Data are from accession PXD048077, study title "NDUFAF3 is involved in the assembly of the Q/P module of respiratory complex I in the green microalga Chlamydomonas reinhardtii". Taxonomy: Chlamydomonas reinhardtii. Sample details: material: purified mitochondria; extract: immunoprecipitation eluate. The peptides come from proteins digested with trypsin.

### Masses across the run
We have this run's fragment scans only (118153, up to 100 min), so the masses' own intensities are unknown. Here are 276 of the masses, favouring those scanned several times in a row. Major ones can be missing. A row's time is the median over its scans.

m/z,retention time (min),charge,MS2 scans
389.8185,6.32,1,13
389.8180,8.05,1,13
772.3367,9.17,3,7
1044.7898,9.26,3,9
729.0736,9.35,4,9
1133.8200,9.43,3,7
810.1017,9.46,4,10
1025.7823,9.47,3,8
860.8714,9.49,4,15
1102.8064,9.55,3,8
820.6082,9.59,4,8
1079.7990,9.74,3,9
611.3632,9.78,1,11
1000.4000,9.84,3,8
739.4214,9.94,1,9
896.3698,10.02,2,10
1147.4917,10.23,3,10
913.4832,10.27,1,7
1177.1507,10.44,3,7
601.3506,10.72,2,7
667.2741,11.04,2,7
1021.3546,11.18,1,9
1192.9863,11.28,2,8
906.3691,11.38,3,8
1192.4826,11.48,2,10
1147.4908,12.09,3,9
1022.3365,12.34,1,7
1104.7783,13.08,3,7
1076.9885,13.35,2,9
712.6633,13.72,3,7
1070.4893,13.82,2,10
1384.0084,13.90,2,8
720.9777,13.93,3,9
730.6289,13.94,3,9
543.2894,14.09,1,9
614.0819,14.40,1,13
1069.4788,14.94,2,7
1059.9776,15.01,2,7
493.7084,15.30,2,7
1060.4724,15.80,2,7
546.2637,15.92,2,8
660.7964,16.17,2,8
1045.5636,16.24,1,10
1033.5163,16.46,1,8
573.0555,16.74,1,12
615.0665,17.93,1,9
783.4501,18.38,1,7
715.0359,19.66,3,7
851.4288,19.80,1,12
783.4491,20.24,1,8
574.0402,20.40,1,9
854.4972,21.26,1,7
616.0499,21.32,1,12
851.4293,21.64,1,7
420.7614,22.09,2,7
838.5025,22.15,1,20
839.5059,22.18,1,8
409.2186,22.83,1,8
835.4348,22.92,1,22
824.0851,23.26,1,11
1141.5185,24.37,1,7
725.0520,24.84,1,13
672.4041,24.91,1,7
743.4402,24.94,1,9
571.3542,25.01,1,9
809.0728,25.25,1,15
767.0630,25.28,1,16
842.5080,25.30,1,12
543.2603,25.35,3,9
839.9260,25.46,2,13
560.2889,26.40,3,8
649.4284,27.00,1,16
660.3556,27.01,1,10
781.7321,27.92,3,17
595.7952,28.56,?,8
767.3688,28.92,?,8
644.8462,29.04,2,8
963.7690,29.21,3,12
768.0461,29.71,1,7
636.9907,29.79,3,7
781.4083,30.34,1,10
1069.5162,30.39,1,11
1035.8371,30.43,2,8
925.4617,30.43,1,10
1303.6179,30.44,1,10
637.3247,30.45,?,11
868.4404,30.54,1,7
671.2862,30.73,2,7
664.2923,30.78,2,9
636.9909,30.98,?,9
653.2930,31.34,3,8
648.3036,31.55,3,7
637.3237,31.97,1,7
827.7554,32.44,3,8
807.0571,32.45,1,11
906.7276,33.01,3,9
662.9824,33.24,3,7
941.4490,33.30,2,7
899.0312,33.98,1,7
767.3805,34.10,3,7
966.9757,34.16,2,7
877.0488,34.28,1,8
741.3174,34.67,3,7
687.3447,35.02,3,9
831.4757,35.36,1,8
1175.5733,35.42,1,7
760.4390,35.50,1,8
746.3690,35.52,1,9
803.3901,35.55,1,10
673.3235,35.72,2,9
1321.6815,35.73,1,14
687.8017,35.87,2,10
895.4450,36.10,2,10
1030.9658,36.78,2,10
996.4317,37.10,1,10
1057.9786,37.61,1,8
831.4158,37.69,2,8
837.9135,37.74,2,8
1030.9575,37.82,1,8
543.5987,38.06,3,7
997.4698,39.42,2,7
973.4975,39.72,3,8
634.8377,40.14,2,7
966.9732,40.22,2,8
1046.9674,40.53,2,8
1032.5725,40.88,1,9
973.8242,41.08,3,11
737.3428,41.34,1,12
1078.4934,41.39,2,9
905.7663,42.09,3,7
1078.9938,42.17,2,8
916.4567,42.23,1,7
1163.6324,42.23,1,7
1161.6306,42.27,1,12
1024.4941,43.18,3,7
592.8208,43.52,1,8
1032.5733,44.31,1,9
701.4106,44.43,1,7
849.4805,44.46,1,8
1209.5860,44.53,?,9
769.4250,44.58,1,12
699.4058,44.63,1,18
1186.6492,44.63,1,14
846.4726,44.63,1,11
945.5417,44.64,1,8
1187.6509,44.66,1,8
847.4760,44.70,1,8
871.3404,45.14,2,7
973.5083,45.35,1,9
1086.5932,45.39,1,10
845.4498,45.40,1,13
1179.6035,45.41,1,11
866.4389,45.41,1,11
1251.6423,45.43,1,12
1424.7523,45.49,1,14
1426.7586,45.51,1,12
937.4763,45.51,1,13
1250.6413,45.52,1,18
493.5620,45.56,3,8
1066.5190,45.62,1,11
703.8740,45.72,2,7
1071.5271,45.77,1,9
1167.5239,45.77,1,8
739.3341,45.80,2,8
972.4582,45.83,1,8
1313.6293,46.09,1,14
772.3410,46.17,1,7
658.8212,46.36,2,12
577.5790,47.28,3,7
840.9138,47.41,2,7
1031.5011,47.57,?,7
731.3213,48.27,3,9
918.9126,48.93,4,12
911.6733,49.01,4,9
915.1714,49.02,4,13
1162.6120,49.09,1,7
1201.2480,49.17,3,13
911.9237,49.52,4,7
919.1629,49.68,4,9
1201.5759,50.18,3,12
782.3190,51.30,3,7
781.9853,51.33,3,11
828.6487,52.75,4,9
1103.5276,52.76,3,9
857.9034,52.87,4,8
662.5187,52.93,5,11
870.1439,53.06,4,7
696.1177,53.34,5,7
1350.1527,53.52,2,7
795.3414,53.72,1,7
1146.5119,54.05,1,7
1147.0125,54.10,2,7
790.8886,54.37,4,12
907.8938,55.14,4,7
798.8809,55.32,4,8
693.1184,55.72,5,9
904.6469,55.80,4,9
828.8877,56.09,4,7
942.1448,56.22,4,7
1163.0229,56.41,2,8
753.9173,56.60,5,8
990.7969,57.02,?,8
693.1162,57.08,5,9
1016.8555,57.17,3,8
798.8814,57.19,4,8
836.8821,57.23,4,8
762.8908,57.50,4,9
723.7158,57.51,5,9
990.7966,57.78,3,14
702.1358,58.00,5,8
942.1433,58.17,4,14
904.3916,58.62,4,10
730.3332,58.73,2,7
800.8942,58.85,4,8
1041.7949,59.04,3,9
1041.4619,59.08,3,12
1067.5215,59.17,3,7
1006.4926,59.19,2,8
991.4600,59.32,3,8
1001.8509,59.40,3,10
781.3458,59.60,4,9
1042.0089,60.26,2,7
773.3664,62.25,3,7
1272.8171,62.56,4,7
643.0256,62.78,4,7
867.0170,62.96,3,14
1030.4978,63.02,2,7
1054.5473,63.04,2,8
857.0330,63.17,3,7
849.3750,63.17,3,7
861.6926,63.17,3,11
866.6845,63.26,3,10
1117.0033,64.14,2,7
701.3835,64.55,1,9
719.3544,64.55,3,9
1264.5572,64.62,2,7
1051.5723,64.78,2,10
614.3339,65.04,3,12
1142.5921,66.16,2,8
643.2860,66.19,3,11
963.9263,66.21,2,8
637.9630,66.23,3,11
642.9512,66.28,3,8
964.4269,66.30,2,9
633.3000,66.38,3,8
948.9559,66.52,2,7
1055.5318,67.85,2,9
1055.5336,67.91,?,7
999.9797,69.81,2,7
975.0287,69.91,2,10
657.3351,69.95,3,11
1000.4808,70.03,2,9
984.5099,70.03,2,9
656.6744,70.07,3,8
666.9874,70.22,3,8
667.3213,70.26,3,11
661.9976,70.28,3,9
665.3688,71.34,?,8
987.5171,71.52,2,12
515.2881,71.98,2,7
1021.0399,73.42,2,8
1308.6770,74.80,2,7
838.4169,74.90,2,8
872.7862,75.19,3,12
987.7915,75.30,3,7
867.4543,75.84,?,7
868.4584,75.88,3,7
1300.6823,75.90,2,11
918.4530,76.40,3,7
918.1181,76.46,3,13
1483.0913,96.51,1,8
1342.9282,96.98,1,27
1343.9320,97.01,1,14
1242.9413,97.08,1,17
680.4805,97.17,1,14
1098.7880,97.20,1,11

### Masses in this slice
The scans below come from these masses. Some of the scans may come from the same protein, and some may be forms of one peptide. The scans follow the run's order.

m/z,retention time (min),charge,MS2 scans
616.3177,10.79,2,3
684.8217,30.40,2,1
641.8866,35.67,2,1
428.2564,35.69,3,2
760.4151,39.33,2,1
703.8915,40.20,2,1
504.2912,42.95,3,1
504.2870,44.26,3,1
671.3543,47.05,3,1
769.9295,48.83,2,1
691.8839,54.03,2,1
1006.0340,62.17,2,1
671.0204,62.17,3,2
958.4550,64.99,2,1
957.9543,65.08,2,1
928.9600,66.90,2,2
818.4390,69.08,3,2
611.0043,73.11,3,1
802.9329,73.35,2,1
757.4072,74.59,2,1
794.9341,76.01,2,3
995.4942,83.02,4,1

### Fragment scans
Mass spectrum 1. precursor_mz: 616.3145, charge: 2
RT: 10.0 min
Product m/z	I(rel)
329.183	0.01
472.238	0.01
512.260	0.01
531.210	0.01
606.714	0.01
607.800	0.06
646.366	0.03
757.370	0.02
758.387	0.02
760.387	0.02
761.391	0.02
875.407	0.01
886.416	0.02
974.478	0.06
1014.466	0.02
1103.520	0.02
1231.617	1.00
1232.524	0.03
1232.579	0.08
Assigned peaks:
y3-NH3	329.18
b4	472.24
precursor-NH3 2+	607.80
b7	757.37
y7	760.39
y8	875.41
b8	886.42
y9	974.48
b9	1014.47
y10	1103.52
precursor	1231.62
Candidate sequences: {"KEVDDAVEQAK": "99%"}
From: Pyruvate dehydrogenase E1 component subunit alpha (CHLRE_07g337650v5, A0A2K3DKC3)

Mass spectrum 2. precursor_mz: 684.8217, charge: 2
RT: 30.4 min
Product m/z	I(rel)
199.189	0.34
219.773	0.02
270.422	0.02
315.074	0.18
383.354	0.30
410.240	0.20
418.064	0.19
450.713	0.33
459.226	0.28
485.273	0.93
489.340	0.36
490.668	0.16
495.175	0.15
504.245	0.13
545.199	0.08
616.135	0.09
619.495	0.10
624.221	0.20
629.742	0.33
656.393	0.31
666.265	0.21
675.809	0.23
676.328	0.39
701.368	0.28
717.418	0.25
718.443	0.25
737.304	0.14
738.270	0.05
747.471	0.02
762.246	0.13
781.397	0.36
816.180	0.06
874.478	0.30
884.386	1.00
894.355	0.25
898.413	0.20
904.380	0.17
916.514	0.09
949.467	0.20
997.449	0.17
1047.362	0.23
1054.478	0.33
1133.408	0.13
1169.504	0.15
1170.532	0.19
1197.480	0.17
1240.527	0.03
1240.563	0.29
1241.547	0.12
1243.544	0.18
Assigned peaks:
b5	485.27
y3	495.18
y4	624.22
precursor-H2O 2+	675.81
y5	737.30
b8	874.48
y6	884.39
y7	997.45
y8	1054.48
y9	1169.50
y10	1240.53
Candidate sequences: {"KADGLFLEC[Carbamidomethyl]C[Carbamidomethyl]R": "99%"}
From: Isopropylmalate dehydrogenase-like domain-containing protein (CHLRE_02g143250v5, A0A2K3E3Z0)

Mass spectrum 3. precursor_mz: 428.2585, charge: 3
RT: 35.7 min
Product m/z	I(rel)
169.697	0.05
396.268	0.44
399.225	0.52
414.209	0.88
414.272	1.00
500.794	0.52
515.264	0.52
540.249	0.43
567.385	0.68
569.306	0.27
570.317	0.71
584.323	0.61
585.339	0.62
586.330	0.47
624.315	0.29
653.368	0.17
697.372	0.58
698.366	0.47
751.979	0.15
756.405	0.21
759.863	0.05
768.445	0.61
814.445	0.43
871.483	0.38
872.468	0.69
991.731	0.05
Assigned peaks:
y4	414.27
y12 2+	585.34
b8	768.45
y8	814.45
y9	871.48
Candidate sequences: {"IGLKGPMATPIGK": "90%"}
From: Isopropylmalate dehydrogenase-like domain-containing protein (CHLRE_02g143250v5, A0A2K3E3Z0)

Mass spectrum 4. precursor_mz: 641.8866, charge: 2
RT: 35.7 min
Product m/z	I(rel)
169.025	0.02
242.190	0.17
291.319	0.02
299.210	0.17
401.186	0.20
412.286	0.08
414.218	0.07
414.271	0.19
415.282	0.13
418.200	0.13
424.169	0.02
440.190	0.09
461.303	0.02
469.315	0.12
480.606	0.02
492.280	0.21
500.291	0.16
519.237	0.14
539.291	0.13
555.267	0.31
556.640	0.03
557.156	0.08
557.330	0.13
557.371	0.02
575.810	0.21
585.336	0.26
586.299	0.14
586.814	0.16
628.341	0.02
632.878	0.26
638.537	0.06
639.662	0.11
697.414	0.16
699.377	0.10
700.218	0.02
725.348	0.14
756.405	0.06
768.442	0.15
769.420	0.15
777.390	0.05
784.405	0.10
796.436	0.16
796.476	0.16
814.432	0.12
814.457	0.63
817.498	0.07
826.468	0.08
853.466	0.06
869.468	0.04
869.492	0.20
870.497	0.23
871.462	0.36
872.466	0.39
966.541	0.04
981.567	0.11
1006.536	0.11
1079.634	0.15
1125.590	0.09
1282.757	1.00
The same neutral mass as scan 3, at another charge and at about the same time. The peaks in common include scan 3's b8, y4, y8 and y12 2+.
Assigned peaks:
y3-H2O	299.21
internal PMAT	401.19
b4	412.29
internal KGPM	414.22
y4	414.27
b5	469.32
y10 2+	500.29
y12 2+	585.34
precursor-H2O 2+	632.88
b7	697.41
y7-H2O	699.38
b8	768.44
y8-H2O	796.44
y8	814.46
y9-H2O	853.47
b9	869.49
y9	871.46
y9 isotope	872.47
b10	966.54
y10-H2O	981.57
b11	1079.63
precursor	1282.76
Candidate sequences: {"IGLKGPMATPIGK": "99%"}
From: Isopropylmalate dehydrogenase-like domain-containing protein (CHLRE_02g143250v5, A0A2K3E3Z0)

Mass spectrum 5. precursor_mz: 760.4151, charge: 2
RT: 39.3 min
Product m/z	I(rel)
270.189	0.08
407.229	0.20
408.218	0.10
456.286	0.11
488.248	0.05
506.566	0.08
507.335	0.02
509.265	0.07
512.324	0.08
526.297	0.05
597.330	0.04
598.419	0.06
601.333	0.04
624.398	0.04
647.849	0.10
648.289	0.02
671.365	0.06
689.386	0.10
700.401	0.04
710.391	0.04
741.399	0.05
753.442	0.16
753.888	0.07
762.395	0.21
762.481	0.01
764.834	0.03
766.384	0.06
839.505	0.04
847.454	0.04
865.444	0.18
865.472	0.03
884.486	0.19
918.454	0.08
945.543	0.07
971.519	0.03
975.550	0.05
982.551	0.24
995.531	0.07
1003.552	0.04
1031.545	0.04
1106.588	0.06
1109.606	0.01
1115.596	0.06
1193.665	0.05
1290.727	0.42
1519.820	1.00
Assigned peaks:
y3	407.23
internal KVEV	456.29
b6-H2O	509.27
y10 2+	597.33
y12 2+	689.39
y6	766.38
y7-H2O	847.45
y7	865.44
b9-H2O	865.47
y8-H2O	975.55
b10	982.55
y10	1193.67
y11	1290.73
precursor	1519.82
Candidate sequences: {"AASPSIKVEVMPYK": "99%"}
From: Pyruvate dehydrogenase E1 component subunit alpha (CHLRE_07g337650v5, A0A2K3DKC3)

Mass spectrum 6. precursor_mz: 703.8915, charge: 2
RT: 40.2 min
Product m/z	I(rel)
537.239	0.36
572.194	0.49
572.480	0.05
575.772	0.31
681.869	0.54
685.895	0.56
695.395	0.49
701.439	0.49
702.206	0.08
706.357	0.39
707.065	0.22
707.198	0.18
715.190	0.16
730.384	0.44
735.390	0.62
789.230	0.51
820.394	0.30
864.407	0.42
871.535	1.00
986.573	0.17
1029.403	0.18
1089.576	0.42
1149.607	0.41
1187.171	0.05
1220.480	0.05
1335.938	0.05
Assigned peaks:
y6	701.44
b6	706.36
b7	820.39
y8	871.54
y9	986.57
y10	1149.61
Candidate sequences: {"TRYDGINLVTVR": "90%"}
From: Isopropylmalate dehydrogenase-like domain-containing protein (CHLRE_02g143250v5, A0A2K3E3Z0)

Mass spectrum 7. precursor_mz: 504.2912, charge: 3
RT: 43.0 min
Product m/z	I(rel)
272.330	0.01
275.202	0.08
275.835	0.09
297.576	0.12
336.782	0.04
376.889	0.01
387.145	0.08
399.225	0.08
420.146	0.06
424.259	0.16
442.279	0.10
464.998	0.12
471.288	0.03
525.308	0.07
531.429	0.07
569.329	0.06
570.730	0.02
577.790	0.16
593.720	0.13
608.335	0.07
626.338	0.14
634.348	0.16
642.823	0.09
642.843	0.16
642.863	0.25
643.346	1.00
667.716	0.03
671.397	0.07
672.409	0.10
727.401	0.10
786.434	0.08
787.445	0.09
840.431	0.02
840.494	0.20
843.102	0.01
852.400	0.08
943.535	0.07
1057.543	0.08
Assigned peaks:
y2	275.20
b5	569.33
y11-NH3 2+	577.79
b6-H2O	608.34
b6	626.34
y12 2+	642.84
y6	671.40
y7	786.43
b8	840.43
y10	1057.54
Candidate sequences: {"LLLNN[Deamidated]GVDPADLKK": "70%"}
From: Pyruvate dehydrogenase E1 component subunit alpha (CHLRE_07g337650v5, A0A2K3DKC3), if the peptide is right

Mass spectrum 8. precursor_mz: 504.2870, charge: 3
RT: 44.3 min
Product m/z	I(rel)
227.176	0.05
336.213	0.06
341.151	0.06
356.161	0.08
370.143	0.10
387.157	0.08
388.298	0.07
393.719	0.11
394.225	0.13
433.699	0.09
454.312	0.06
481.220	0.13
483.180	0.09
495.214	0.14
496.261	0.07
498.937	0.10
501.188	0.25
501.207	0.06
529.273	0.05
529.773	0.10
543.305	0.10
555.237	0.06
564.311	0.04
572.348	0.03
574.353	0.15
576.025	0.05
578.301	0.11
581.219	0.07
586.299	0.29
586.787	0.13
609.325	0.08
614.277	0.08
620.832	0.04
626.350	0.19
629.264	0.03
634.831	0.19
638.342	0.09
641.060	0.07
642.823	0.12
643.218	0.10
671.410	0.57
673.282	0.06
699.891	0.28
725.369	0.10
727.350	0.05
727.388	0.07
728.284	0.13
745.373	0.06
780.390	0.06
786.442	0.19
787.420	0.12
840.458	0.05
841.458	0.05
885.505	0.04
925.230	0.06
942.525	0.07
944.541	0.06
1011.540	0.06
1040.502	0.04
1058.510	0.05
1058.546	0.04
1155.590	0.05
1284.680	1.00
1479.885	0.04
Assigned peaks:
b2	227.18
y6 2+	336.21
y3	388.30
y7 2+	393.72
y10 2+	529.27
y5	574.35
y11 2+	586.30
b6-NH3	609.33
b6	626.35
y6	671.41
y7	786.44
b8	840.46
y8	885.51
y9	942.53
y12	1284.68
Candidate sequences: {"LLLNN[Deamidated]GVDPADLKK": "85%", "LLLN[Deamidated]NGVDPADLKK": "15%"}
From: Pyruvate dehydrogenase E1 component subunit alpha (CHLRE_07g337650v5, A0A2K3DKC3)

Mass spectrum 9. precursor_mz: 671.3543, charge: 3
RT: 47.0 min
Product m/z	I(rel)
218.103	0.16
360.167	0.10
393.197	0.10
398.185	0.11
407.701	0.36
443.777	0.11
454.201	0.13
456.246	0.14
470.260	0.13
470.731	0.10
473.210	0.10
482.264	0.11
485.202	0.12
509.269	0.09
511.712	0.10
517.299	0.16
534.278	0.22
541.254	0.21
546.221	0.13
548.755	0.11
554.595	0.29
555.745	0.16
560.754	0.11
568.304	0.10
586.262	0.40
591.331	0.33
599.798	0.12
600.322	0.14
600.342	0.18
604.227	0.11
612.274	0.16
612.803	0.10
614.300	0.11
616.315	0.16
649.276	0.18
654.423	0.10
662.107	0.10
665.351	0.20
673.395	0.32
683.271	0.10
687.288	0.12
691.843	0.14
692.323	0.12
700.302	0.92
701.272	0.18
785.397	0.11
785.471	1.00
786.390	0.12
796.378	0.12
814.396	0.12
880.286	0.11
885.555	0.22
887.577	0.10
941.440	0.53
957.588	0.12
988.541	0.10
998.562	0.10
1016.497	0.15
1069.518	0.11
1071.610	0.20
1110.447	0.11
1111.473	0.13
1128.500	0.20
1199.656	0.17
Assigned peaks:
b7-H2O 2+	398.19
b4-NH3	454.20
y5	517.30
b10-NH3 2+	555.75
b5	586.26
y12-H2O 2+	591.33
y12 2+	600.34
precursor-H2O 3+	665.35
y7	673.40
b6-NH3	683.27
b6	700.30
b7-NH3	796.38
y9	885.56
b8	941.44
y11	1071.61
y12	1199.66
Candidate sequences: {"RQEGDNIQN[Deamidated]AVLGVIAEGK": "80%"}
From: Isopropylmalate dehydrogenase-like domain-containing protein (CHLRE_02g143250v5, A0A2K3E3Z0), if the peptide is right

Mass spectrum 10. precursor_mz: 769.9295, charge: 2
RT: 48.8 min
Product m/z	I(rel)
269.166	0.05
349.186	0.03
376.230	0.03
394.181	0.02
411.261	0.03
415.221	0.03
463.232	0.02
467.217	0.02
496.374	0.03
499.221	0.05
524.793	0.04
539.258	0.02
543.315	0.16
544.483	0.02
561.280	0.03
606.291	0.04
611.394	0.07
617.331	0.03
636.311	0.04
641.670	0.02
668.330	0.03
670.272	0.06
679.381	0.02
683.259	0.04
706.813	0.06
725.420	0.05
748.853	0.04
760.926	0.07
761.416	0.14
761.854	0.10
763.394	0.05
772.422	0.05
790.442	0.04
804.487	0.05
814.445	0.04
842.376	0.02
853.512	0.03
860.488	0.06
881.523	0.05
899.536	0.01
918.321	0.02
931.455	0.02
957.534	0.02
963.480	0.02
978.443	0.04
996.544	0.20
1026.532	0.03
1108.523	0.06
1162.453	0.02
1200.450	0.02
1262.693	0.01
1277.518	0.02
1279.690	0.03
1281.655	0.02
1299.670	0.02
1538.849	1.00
Assigned peaks: nothing assigned
Candidate sequences: no reliable match

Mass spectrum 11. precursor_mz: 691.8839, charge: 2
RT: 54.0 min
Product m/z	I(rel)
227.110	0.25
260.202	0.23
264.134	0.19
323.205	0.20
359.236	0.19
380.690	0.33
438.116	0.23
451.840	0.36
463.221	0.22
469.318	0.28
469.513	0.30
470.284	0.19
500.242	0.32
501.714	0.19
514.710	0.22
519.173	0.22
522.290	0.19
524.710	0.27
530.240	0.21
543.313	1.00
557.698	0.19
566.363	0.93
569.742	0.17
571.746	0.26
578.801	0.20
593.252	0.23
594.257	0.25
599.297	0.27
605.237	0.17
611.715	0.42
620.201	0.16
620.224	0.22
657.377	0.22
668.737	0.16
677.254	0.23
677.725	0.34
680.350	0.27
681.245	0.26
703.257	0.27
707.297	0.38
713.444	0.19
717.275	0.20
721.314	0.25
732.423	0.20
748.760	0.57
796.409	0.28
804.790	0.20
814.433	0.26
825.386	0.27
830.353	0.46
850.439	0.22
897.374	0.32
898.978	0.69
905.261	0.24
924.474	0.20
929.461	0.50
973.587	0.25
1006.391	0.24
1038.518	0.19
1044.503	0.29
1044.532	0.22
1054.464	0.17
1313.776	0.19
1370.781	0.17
Assigned peaks:
y2	260.20
y5	543.31
y11 2+	578.80
y8-H2O	796.41
y8	814.43
y9	929.46
Candidate sequences: {"LLLNN[Deamidated]GVDPADLK": "65%"}
From: Pyruvate dehydrogenase E1 component subunit alpha (CHLRE_07g337650v5, A0A2K3DKC3), if the peptide is right

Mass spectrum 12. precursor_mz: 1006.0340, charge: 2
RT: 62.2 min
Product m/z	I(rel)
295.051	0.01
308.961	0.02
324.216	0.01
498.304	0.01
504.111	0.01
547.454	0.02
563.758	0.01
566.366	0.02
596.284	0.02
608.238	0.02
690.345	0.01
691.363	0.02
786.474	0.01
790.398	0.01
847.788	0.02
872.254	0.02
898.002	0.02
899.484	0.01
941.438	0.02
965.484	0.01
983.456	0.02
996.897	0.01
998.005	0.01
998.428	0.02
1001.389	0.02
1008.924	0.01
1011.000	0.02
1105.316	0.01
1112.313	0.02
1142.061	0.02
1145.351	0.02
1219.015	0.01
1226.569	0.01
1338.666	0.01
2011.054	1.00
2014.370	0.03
Assigned peaks:
b10 2+	563.76
y8	786.47
b8	941.44
b12	1338.67
precursor	2011.05
Candidate sequences: {"RQEGDNIQNAVLGVIAEGK": "60%"}
From: Isopropylmalate dehydrogenase-like domain-containing protein (CHLRE_02g143250v5, A0A2K3E3Z0), if the peptide is right

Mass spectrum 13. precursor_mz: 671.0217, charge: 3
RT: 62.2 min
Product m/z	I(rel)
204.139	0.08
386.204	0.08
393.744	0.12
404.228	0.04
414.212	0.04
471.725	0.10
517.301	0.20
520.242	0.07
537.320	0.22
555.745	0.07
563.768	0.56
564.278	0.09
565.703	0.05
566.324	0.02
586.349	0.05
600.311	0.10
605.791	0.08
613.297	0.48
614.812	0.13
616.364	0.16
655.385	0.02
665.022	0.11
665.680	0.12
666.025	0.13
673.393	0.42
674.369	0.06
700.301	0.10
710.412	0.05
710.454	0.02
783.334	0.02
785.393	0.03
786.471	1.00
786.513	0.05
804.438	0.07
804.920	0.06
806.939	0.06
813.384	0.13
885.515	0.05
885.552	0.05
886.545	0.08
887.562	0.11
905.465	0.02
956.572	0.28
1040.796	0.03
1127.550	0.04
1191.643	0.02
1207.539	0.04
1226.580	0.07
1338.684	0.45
Assigned peaks:
y2	204.14
y4-H2O	386.20
y8 2+	393.74
b3	414.21
y5	517.30
b10 2+	563.77
b11 2+	613.30
y6	616.36
y7-H2O	655.39
precursor-H2O 3+	665.02
y7	673.39
b6	700.30
a7	785.39
y8	786.47
b15 2+	804.44
b7	813.38
y9	885.55
y10	956.57
b12	1338.68
Candidate sequences: {"RQEGDNIQNAVLGVIAEGK": "99%"}
From: Isopropylmalate dehydrogenase-like domain-containing protein (CHLRE_02g143250v5, A0A2K3E3Z0)

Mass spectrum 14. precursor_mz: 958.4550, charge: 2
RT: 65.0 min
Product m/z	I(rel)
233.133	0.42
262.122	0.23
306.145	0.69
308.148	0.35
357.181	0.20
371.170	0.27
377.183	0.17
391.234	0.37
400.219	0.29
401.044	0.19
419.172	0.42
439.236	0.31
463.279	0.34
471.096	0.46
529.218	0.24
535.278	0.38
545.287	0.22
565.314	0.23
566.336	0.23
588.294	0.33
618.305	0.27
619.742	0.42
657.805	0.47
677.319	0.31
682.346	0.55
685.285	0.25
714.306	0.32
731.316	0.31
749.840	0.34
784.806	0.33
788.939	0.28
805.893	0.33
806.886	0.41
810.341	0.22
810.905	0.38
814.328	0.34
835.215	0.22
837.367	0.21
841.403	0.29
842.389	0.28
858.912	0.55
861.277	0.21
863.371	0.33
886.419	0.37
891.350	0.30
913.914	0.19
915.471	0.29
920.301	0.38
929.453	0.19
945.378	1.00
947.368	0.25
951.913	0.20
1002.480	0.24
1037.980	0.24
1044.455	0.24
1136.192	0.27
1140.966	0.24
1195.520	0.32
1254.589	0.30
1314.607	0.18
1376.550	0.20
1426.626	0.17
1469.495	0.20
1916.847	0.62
Assigned peaks:
b3	306.15
y3	439.24
y5	685.29
y14 2+	805.89
y6	814.33
y15 2+	841.40
y16-H2O 2+	913.91
y7	945.38
y8	1044.46
y10	1254.59
y12	1426.63
Candidate sequences: {"AYALAN[Deamidated]GPIVMEMDTYR": "95%"}
From: Pyruvate dehydrogenase E1 component subunit alpha (CHLRE_07g337650v5, A0A2K3DKC3)

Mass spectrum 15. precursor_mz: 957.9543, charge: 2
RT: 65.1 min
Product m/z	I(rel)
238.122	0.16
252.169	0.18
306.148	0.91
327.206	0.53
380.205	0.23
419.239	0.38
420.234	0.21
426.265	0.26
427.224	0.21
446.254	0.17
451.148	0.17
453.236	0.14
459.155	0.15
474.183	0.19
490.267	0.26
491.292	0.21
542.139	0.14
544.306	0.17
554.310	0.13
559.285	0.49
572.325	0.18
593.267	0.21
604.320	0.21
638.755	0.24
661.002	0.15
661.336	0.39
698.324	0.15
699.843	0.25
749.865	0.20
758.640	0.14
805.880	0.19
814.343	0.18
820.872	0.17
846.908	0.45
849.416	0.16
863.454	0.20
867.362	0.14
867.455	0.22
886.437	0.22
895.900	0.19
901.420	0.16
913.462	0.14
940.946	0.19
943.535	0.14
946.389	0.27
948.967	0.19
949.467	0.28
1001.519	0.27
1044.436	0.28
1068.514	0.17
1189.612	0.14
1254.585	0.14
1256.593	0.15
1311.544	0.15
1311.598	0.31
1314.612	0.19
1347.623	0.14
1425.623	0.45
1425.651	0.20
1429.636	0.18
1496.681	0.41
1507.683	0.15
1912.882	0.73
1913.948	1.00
Against scan 14, the neutral mass is about 1.00 Da lighter. Shared peaks include scan 14's b3, y6, y8 and y10. Shifted by that mass: that scan's y12 to 1425.65.
Assigned peaks:
b3	306.15
b5	490.27
b6	604.32
b7	661.34
y6	814.34
precursor-H2O 2+	948.97
precursor-H2O 2+ isotope	949.47
y8	1044.44
y10	1254.59
y11	1311.60
y12	1425.65
y13	1496.68
Candidate sequences: {"AYALANGPIVMEMDTYR": "90%"}
From: Pyruvate dehydrogenase E1 component subunit alpha (CHLRE_07g337650v5, A0A2K3DKC3)

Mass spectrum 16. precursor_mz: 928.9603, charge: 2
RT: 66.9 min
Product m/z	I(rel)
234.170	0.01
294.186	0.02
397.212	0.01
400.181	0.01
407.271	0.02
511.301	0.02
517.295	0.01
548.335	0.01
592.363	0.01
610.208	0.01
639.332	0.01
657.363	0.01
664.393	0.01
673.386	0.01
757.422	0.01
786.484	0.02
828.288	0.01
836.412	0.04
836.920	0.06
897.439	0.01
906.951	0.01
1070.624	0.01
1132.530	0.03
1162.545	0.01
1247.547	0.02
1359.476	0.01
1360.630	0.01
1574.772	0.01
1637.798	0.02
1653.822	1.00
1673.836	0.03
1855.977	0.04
Assigned peaks: nothing assigned
Candidate sequences: no peptide assigned

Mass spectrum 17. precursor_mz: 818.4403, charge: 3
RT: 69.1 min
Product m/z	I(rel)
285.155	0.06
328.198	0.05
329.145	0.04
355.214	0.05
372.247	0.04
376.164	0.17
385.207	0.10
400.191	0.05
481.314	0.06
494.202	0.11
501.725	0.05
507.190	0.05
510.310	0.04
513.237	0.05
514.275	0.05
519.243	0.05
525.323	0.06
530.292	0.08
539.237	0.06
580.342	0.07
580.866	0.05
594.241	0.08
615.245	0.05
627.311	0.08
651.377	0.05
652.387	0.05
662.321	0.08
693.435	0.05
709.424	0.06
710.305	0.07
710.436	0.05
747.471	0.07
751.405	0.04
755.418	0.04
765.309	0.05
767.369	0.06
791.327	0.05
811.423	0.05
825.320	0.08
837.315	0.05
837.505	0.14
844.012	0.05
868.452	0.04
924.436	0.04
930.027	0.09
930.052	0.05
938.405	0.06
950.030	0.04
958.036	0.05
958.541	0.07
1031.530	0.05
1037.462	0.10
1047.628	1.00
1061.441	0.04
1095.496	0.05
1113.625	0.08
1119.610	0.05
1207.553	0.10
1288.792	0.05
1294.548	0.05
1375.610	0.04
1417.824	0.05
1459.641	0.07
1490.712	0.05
Assigned peaks:
y3	355.21
b3	376.16
internal N[Deamidated]GIV	385.21
b4	539.24
y12 2+	580.87
y7	709.42
b8	825.32
y9	837.51
b9	938.41
y21 2+	958.04
y21 2+ isotope	958.54
b10	1037.46
y11	1047.63
y13	1288.79
Candidate sequences: {"NNFYGGN[Deamidated]GIVGAQIPLGAGIALAHK": "70%"}
From: Pyruvate dehydrogenase E1 component subunit alpha (CHLRE_07g337650v5, A0A2K3DKC3), if the peptide is right

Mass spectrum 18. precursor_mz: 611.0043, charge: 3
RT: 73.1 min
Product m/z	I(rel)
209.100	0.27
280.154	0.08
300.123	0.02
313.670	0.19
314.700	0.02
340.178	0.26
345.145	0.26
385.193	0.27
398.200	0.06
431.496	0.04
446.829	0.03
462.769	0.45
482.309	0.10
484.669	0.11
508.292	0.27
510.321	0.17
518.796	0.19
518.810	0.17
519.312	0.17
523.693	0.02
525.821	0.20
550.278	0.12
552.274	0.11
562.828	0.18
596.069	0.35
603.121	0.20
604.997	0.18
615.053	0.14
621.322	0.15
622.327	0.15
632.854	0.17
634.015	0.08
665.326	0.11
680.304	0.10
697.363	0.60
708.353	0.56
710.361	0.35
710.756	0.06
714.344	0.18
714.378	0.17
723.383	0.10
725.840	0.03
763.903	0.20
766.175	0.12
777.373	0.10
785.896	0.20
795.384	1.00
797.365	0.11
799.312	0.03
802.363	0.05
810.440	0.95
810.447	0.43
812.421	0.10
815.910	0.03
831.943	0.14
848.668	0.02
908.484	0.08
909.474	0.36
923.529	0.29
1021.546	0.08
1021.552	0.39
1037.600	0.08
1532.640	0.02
Assigned peaks:
b6 2+	313.67
b7-H2O 2+	340.18
y7 2+	398.20
b10 2+	518.81
b10 2+ isotope	519.31
y4	550.28
precursor-H2O 3+	605.00
y5	621.32
b13-NH3 2+	632.85
b7	697.36
y6	708.35
y7-H2O	777.37
y7	795.38
b8	810.45
b9	923.53
y9	1021.55
Candidate sequences: {"NKANPTALLLSSAMMLR": "99%"}
From: Isopropylmalate dehydrogenase-like domain-containing protein (CHLRE_02g143250v5, A0A2K3E3Z0)

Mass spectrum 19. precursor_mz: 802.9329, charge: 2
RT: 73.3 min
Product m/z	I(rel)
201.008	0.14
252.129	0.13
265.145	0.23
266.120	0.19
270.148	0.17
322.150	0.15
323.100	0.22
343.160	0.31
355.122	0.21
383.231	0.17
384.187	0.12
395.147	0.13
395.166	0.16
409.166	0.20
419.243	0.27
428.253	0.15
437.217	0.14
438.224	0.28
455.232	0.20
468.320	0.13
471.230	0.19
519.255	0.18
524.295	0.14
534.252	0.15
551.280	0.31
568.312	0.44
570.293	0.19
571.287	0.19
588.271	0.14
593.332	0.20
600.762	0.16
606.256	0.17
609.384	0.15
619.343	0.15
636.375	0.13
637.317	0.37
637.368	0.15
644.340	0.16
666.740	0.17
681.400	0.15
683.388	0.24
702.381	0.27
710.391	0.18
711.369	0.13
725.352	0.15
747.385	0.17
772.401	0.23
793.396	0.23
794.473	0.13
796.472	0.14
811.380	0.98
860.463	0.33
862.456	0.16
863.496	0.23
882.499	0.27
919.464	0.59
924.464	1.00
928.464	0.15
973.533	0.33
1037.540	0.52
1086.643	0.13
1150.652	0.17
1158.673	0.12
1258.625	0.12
Assigned peaks:
internal PTAL	383.23
b4	384.19
y3	419.24
b5-H2O	437.22
b5	455.23
b6-NH3	551.28
b6	568.31
y5	637.32
b7	681.40
y13 2+	710.39
y7-CH4SO	747.39
b8	794.47
y7	811.38
y8-CH4SO	860.46
b9-H2O	863.50
y8	924.46
y9	1037.54
y10	1150.65
Candidate sequences: {"ANPTALLLSSAM[Oxidation]MLR": "80%", "ANPTALLLSSAMM[Oxidation]LR": "20%"}
From: Isopropylmalate dehydrogenase-like domain-containing protein (CHLRE_02g143250v5, A0A2K3E3Z0)

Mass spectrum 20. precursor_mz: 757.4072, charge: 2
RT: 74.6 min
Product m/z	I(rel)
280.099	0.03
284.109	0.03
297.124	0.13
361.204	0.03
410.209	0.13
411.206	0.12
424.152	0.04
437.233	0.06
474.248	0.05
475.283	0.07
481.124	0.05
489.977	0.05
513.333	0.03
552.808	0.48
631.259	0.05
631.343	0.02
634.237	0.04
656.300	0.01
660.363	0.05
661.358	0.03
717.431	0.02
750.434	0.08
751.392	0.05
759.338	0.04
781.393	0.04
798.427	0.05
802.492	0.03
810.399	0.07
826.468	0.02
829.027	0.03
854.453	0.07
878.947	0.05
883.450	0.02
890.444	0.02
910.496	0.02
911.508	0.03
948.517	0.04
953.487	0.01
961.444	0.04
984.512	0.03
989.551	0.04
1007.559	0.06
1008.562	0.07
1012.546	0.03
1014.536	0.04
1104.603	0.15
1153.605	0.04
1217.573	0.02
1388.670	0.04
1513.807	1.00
Assigned peaks:
b3	297.12
y2	361.20
b4	410.21
internal LHW	437.23
y8 2+	552.81
y4	660.36
b11-H2O 2+	661.36
b8	854.45
y6	910.50
y7	1007.56
y7 isotope	1008.56
y8	1104.60
b10	1153.61
precursor	1513.81
Candidate sequences: {"[Gln->pyro-Glu]-QGQIPPLHWLWR": "99%"}
From: Pyruvate dehydrogenase E1 component subunit alpha (CHLRE_07g337650v5, A0A2K3DKC3)

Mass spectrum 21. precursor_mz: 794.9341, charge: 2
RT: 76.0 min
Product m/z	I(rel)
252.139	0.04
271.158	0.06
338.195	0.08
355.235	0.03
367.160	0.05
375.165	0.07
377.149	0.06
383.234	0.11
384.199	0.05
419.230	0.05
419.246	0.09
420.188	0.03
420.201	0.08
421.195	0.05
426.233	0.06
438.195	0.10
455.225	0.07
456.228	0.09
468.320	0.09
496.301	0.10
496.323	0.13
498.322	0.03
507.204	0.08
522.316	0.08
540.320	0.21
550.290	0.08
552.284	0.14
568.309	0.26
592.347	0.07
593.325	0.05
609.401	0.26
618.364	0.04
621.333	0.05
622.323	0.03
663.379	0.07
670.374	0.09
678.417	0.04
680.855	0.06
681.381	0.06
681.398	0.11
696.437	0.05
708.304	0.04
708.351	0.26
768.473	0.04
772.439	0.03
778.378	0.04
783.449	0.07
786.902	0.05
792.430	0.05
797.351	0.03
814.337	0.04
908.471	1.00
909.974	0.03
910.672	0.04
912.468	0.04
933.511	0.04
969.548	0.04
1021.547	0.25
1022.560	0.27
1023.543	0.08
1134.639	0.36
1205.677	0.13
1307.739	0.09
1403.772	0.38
Against scan 18, this peptide measures about 242.14 Da lighter. Shared peaks include scan 18's y4, y5, y6 and y9. Shifted by that mass: scan 18's b7 to 455.23 (b5 here), b8 to 568.31 (b6 here), b9 to 681.40 (b7 here).
Assigned peaks:
b4-NH3	367.16
internal SSAM	377.15
y3	419.25
b5-NH3	438.20
b5	455.23
y4	550.29
b6	568.31
internal PTALLL	609.40
y5	621.33
b7-H2O	663.38
b7	681.40
y6	708.35
y8	908.47
y9	1021.55
b11-NH3	1022.56
y10	1134.64
y11	1205.68
y13	1403.77
Candidate sequences: {"ANPTALLLSSAMMLR": "99%"}
From: Isopropylmalate dehydrogenase-like domain-containing protein (CHLRE_02g143250v5, A0A2K3E3Z0)

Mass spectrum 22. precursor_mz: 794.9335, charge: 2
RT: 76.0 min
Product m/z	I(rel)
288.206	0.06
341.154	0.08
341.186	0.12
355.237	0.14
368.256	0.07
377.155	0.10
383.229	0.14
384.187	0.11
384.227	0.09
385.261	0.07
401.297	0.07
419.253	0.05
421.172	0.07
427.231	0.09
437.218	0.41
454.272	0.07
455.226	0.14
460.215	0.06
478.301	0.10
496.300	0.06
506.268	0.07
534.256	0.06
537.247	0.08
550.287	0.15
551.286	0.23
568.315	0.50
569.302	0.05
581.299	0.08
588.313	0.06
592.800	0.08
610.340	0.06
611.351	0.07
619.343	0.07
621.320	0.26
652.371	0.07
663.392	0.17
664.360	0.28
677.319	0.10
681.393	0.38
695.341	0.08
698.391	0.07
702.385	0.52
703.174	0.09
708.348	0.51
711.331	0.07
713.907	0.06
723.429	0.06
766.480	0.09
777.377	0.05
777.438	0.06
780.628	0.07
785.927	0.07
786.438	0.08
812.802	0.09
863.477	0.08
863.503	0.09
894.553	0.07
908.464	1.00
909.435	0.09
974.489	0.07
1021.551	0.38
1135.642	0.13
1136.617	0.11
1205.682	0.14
The same precursor as scan 21 and at about the same time. Shared peaks include scan 21's b6, b7, y4, y5, y6, y8, y9 and y11.
Assigned peaks:
y2	288.21
internal PTAL	383.23
b4	384.19
a5	427.23
b5-H2O	437.22
b5	455.23
y4	550.29
b6-NH3	551.29
b6	568.32
y5	621.32
b7-H2O	663.39
b7-NH3	664.36
b7	681.39
y13 2+	702.39
y6	708.35
y7-H2O	777.38
b8-NH3	777.44
precursor-H2O 2+	785.93
b9-H2O	863.50
y8	908.46
y9	1021.55
y11	1205.68
Candidate sequences: {"ANPTALLLSSAMMLR": "99%"}
From: Isopropylmalate dehydrogenase-like domain-containing protein (CHLRE_02g143250v5, A0A2K3E3Z0)

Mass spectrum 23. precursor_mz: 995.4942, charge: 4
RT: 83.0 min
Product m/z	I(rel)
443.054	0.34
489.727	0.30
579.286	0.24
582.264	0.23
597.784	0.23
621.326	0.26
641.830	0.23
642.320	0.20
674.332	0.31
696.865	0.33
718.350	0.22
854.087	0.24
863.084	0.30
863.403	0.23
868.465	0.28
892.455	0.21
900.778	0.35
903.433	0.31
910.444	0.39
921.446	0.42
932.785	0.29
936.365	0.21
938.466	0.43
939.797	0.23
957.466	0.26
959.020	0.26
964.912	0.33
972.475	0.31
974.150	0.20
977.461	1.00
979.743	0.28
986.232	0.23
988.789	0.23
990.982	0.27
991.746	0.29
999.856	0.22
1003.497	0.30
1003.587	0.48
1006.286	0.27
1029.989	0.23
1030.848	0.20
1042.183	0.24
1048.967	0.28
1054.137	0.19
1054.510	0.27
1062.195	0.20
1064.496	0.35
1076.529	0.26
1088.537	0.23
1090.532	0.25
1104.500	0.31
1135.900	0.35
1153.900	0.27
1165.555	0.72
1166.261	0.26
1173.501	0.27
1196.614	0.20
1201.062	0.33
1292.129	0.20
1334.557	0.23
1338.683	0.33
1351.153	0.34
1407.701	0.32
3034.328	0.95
Assigned peaks:
b6	582.26
y6	718.35
b24 3+	863.08
b25 3+	900.78
y8-NH3	903.43
b26 3+	938.47
y9	977.46
precursor-NH3 4+	990.98
y10	1064.50
y11	1165.56
b23 2+	1201.06
Candidate sequences: {"NAHSATTWSGQYVGGAEARINTQWLLTSGTTEANAWK as its M+1 isotope": "40%", "NAHSATTWSGQ[Deamidated]YVGGAEARINTQWLLTSGTTEANAWK": "5%", "NAHSATTWSGQYVGGAEAR[Deamidated]INTQWLLTSGTTEANAWK": "5%"}
From: Streptavidin (P22629, Streptomyces avidinii), a common contaminant, if the peptide is right

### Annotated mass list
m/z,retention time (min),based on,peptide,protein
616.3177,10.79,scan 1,KEVDDAVEQAK,Pyruvate dehydrogenase E1 component subunit alpha (A0A2K3DKC3)
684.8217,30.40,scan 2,KADGLFLEC[Carbamidomethyl]C[Carbamidomethyl]R,Isopropylmalate dehydrogenase-like domain-containing protein (A0A2K3E3Z0)
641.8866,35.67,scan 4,IGLKGPMATPIGK,Isopropylmalate dehydrogenase-like domain-containing protein (A0A2K3E3Z0)
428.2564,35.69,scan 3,IGLKGPMATPIGK,Isopropylmalate dehydrogenase-like domain-containing protein (A0A2K3E3Z0)
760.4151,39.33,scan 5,AASPSIKVEVMPYK,Pyruvate dehydrogenase E1 component subunit alpha (A0A2K3DKC3)
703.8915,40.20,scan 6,TRYDGINLVTVR,Isopropylmalate dehydrogenase-like domain-containing protein (A0A2K3E3Z0)
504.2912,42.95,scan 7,LLLNN[Deamidated]GVDPADLKK (uncertain),"Pyruvate dehydrogenase E1 component subunit alpha (A0A2K3DKC3), if the peptide is right"
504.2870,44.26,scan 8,LLLNN[Deamidated]GVDPADLKK (site uncertain),Pyruvate dehydrogenase E1 component subunit alpha (A0A2K3DKC3)
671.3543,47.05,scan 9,RQEGDNIQN[Deamidated]AVLGVIAEGK (uncertain),"Isopropylmalate dehydrogenase-like domain-containing protein (A0A2K3E3Z0), if the peptide is right"
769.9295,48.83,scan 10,unknown,-
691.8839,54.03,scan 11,LLLNN[Deamidated]GVDPADLK (uncertain),"Pyruvate dehydrogenase E1 component subunit alpha (A0A2K3DKC3), if the peptide is right"
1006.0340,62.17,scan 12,RQEGDNIQNAVLGVIAEGK (uncertain),"Isopropylmalate dehydrogenase-like domain-containing protein (A0A2K3E3Z0), if the peptide is right"
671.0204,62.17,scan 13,RQEGDNIQNAVLGVIAEGK,Isopropylmalate dehydrogenase-like domain-containing protein (A0A2K3E3Z0)
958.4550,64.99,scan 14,AYALAN[Deamidated]GPIVMEMDTYR,Pyruvate dehydrogenase E1 component subunit alpha (A0A2K3DKC3)
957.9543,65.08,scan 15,AYALANGPIVMEMDTYR,Pyruvate dehydrogenase E1 component subunit alpha (A0A2K3DKC3)
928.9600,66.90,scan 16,unknown,-
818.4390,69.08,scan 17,NNFYGGN[Deamidated]GIVGAQIPLGAGIALAHK (uncertain),"Pyruvate dehydrogenase E1 component subunit alpha (A0A2K3DKC3), if the peptide is right"
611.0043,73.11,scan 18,NKANPTALLLSSAMMLR,Isopropylmalate dehydrogenase-like domain-containing protein (A0A2K3E3Z0)
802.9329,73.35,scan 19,ANPTALLLSSAM[Oxidation]MLR (site uncertain),Isopropylmalate dehydrogenase-like domain-containing protein (A0A2K3E3Z0)
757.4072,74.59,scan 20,[Gln->pyro-Glu]-QGQIPPLHWLWR,Pyruvate dehydrogenase E1 component subunit alpha (A0A2K3DKC3)
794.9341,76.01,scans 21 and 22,ANPTALLLSSAMMLR,Isopropylmalate dehydrogenase-like domain-containing protein (A0A2K3E3Z0)
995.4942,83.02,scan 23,NAHSATTWSGQYVGGAEARINTQWLLTSGTTEANAWK as its M+1 isotope (only a guess),"Streptavidin (P22629) of Streptomyces avidinii, a contaminant, if the peptide is right"

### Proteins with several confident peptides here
- Scans 1, 5, 8, 14, 15 and 20: 5 peptides of Pyruvate dehydrogenase E1 component subunit alpha (CHLRE_07g337650v5, A0A2K3DKC3). These scans cover residues 30-43, 273-289, 324-337 and 344-366 of its 396 residues. Scans 7, 11 and 17 may belong here too.
- Scans 2, 3, 4, 6, 13, 18, 19, 21 and 22: 6 peptides of Isopropylmalate dehydrogenase-like domain-containing protein (CHLRE_02g143250v5, A0A2K3E3Z0). These scans cover residues 71-83, 113-124, 184-194, 278-294 and 299-317 of its 341 residues. Scans 9 and 12 may belong here too.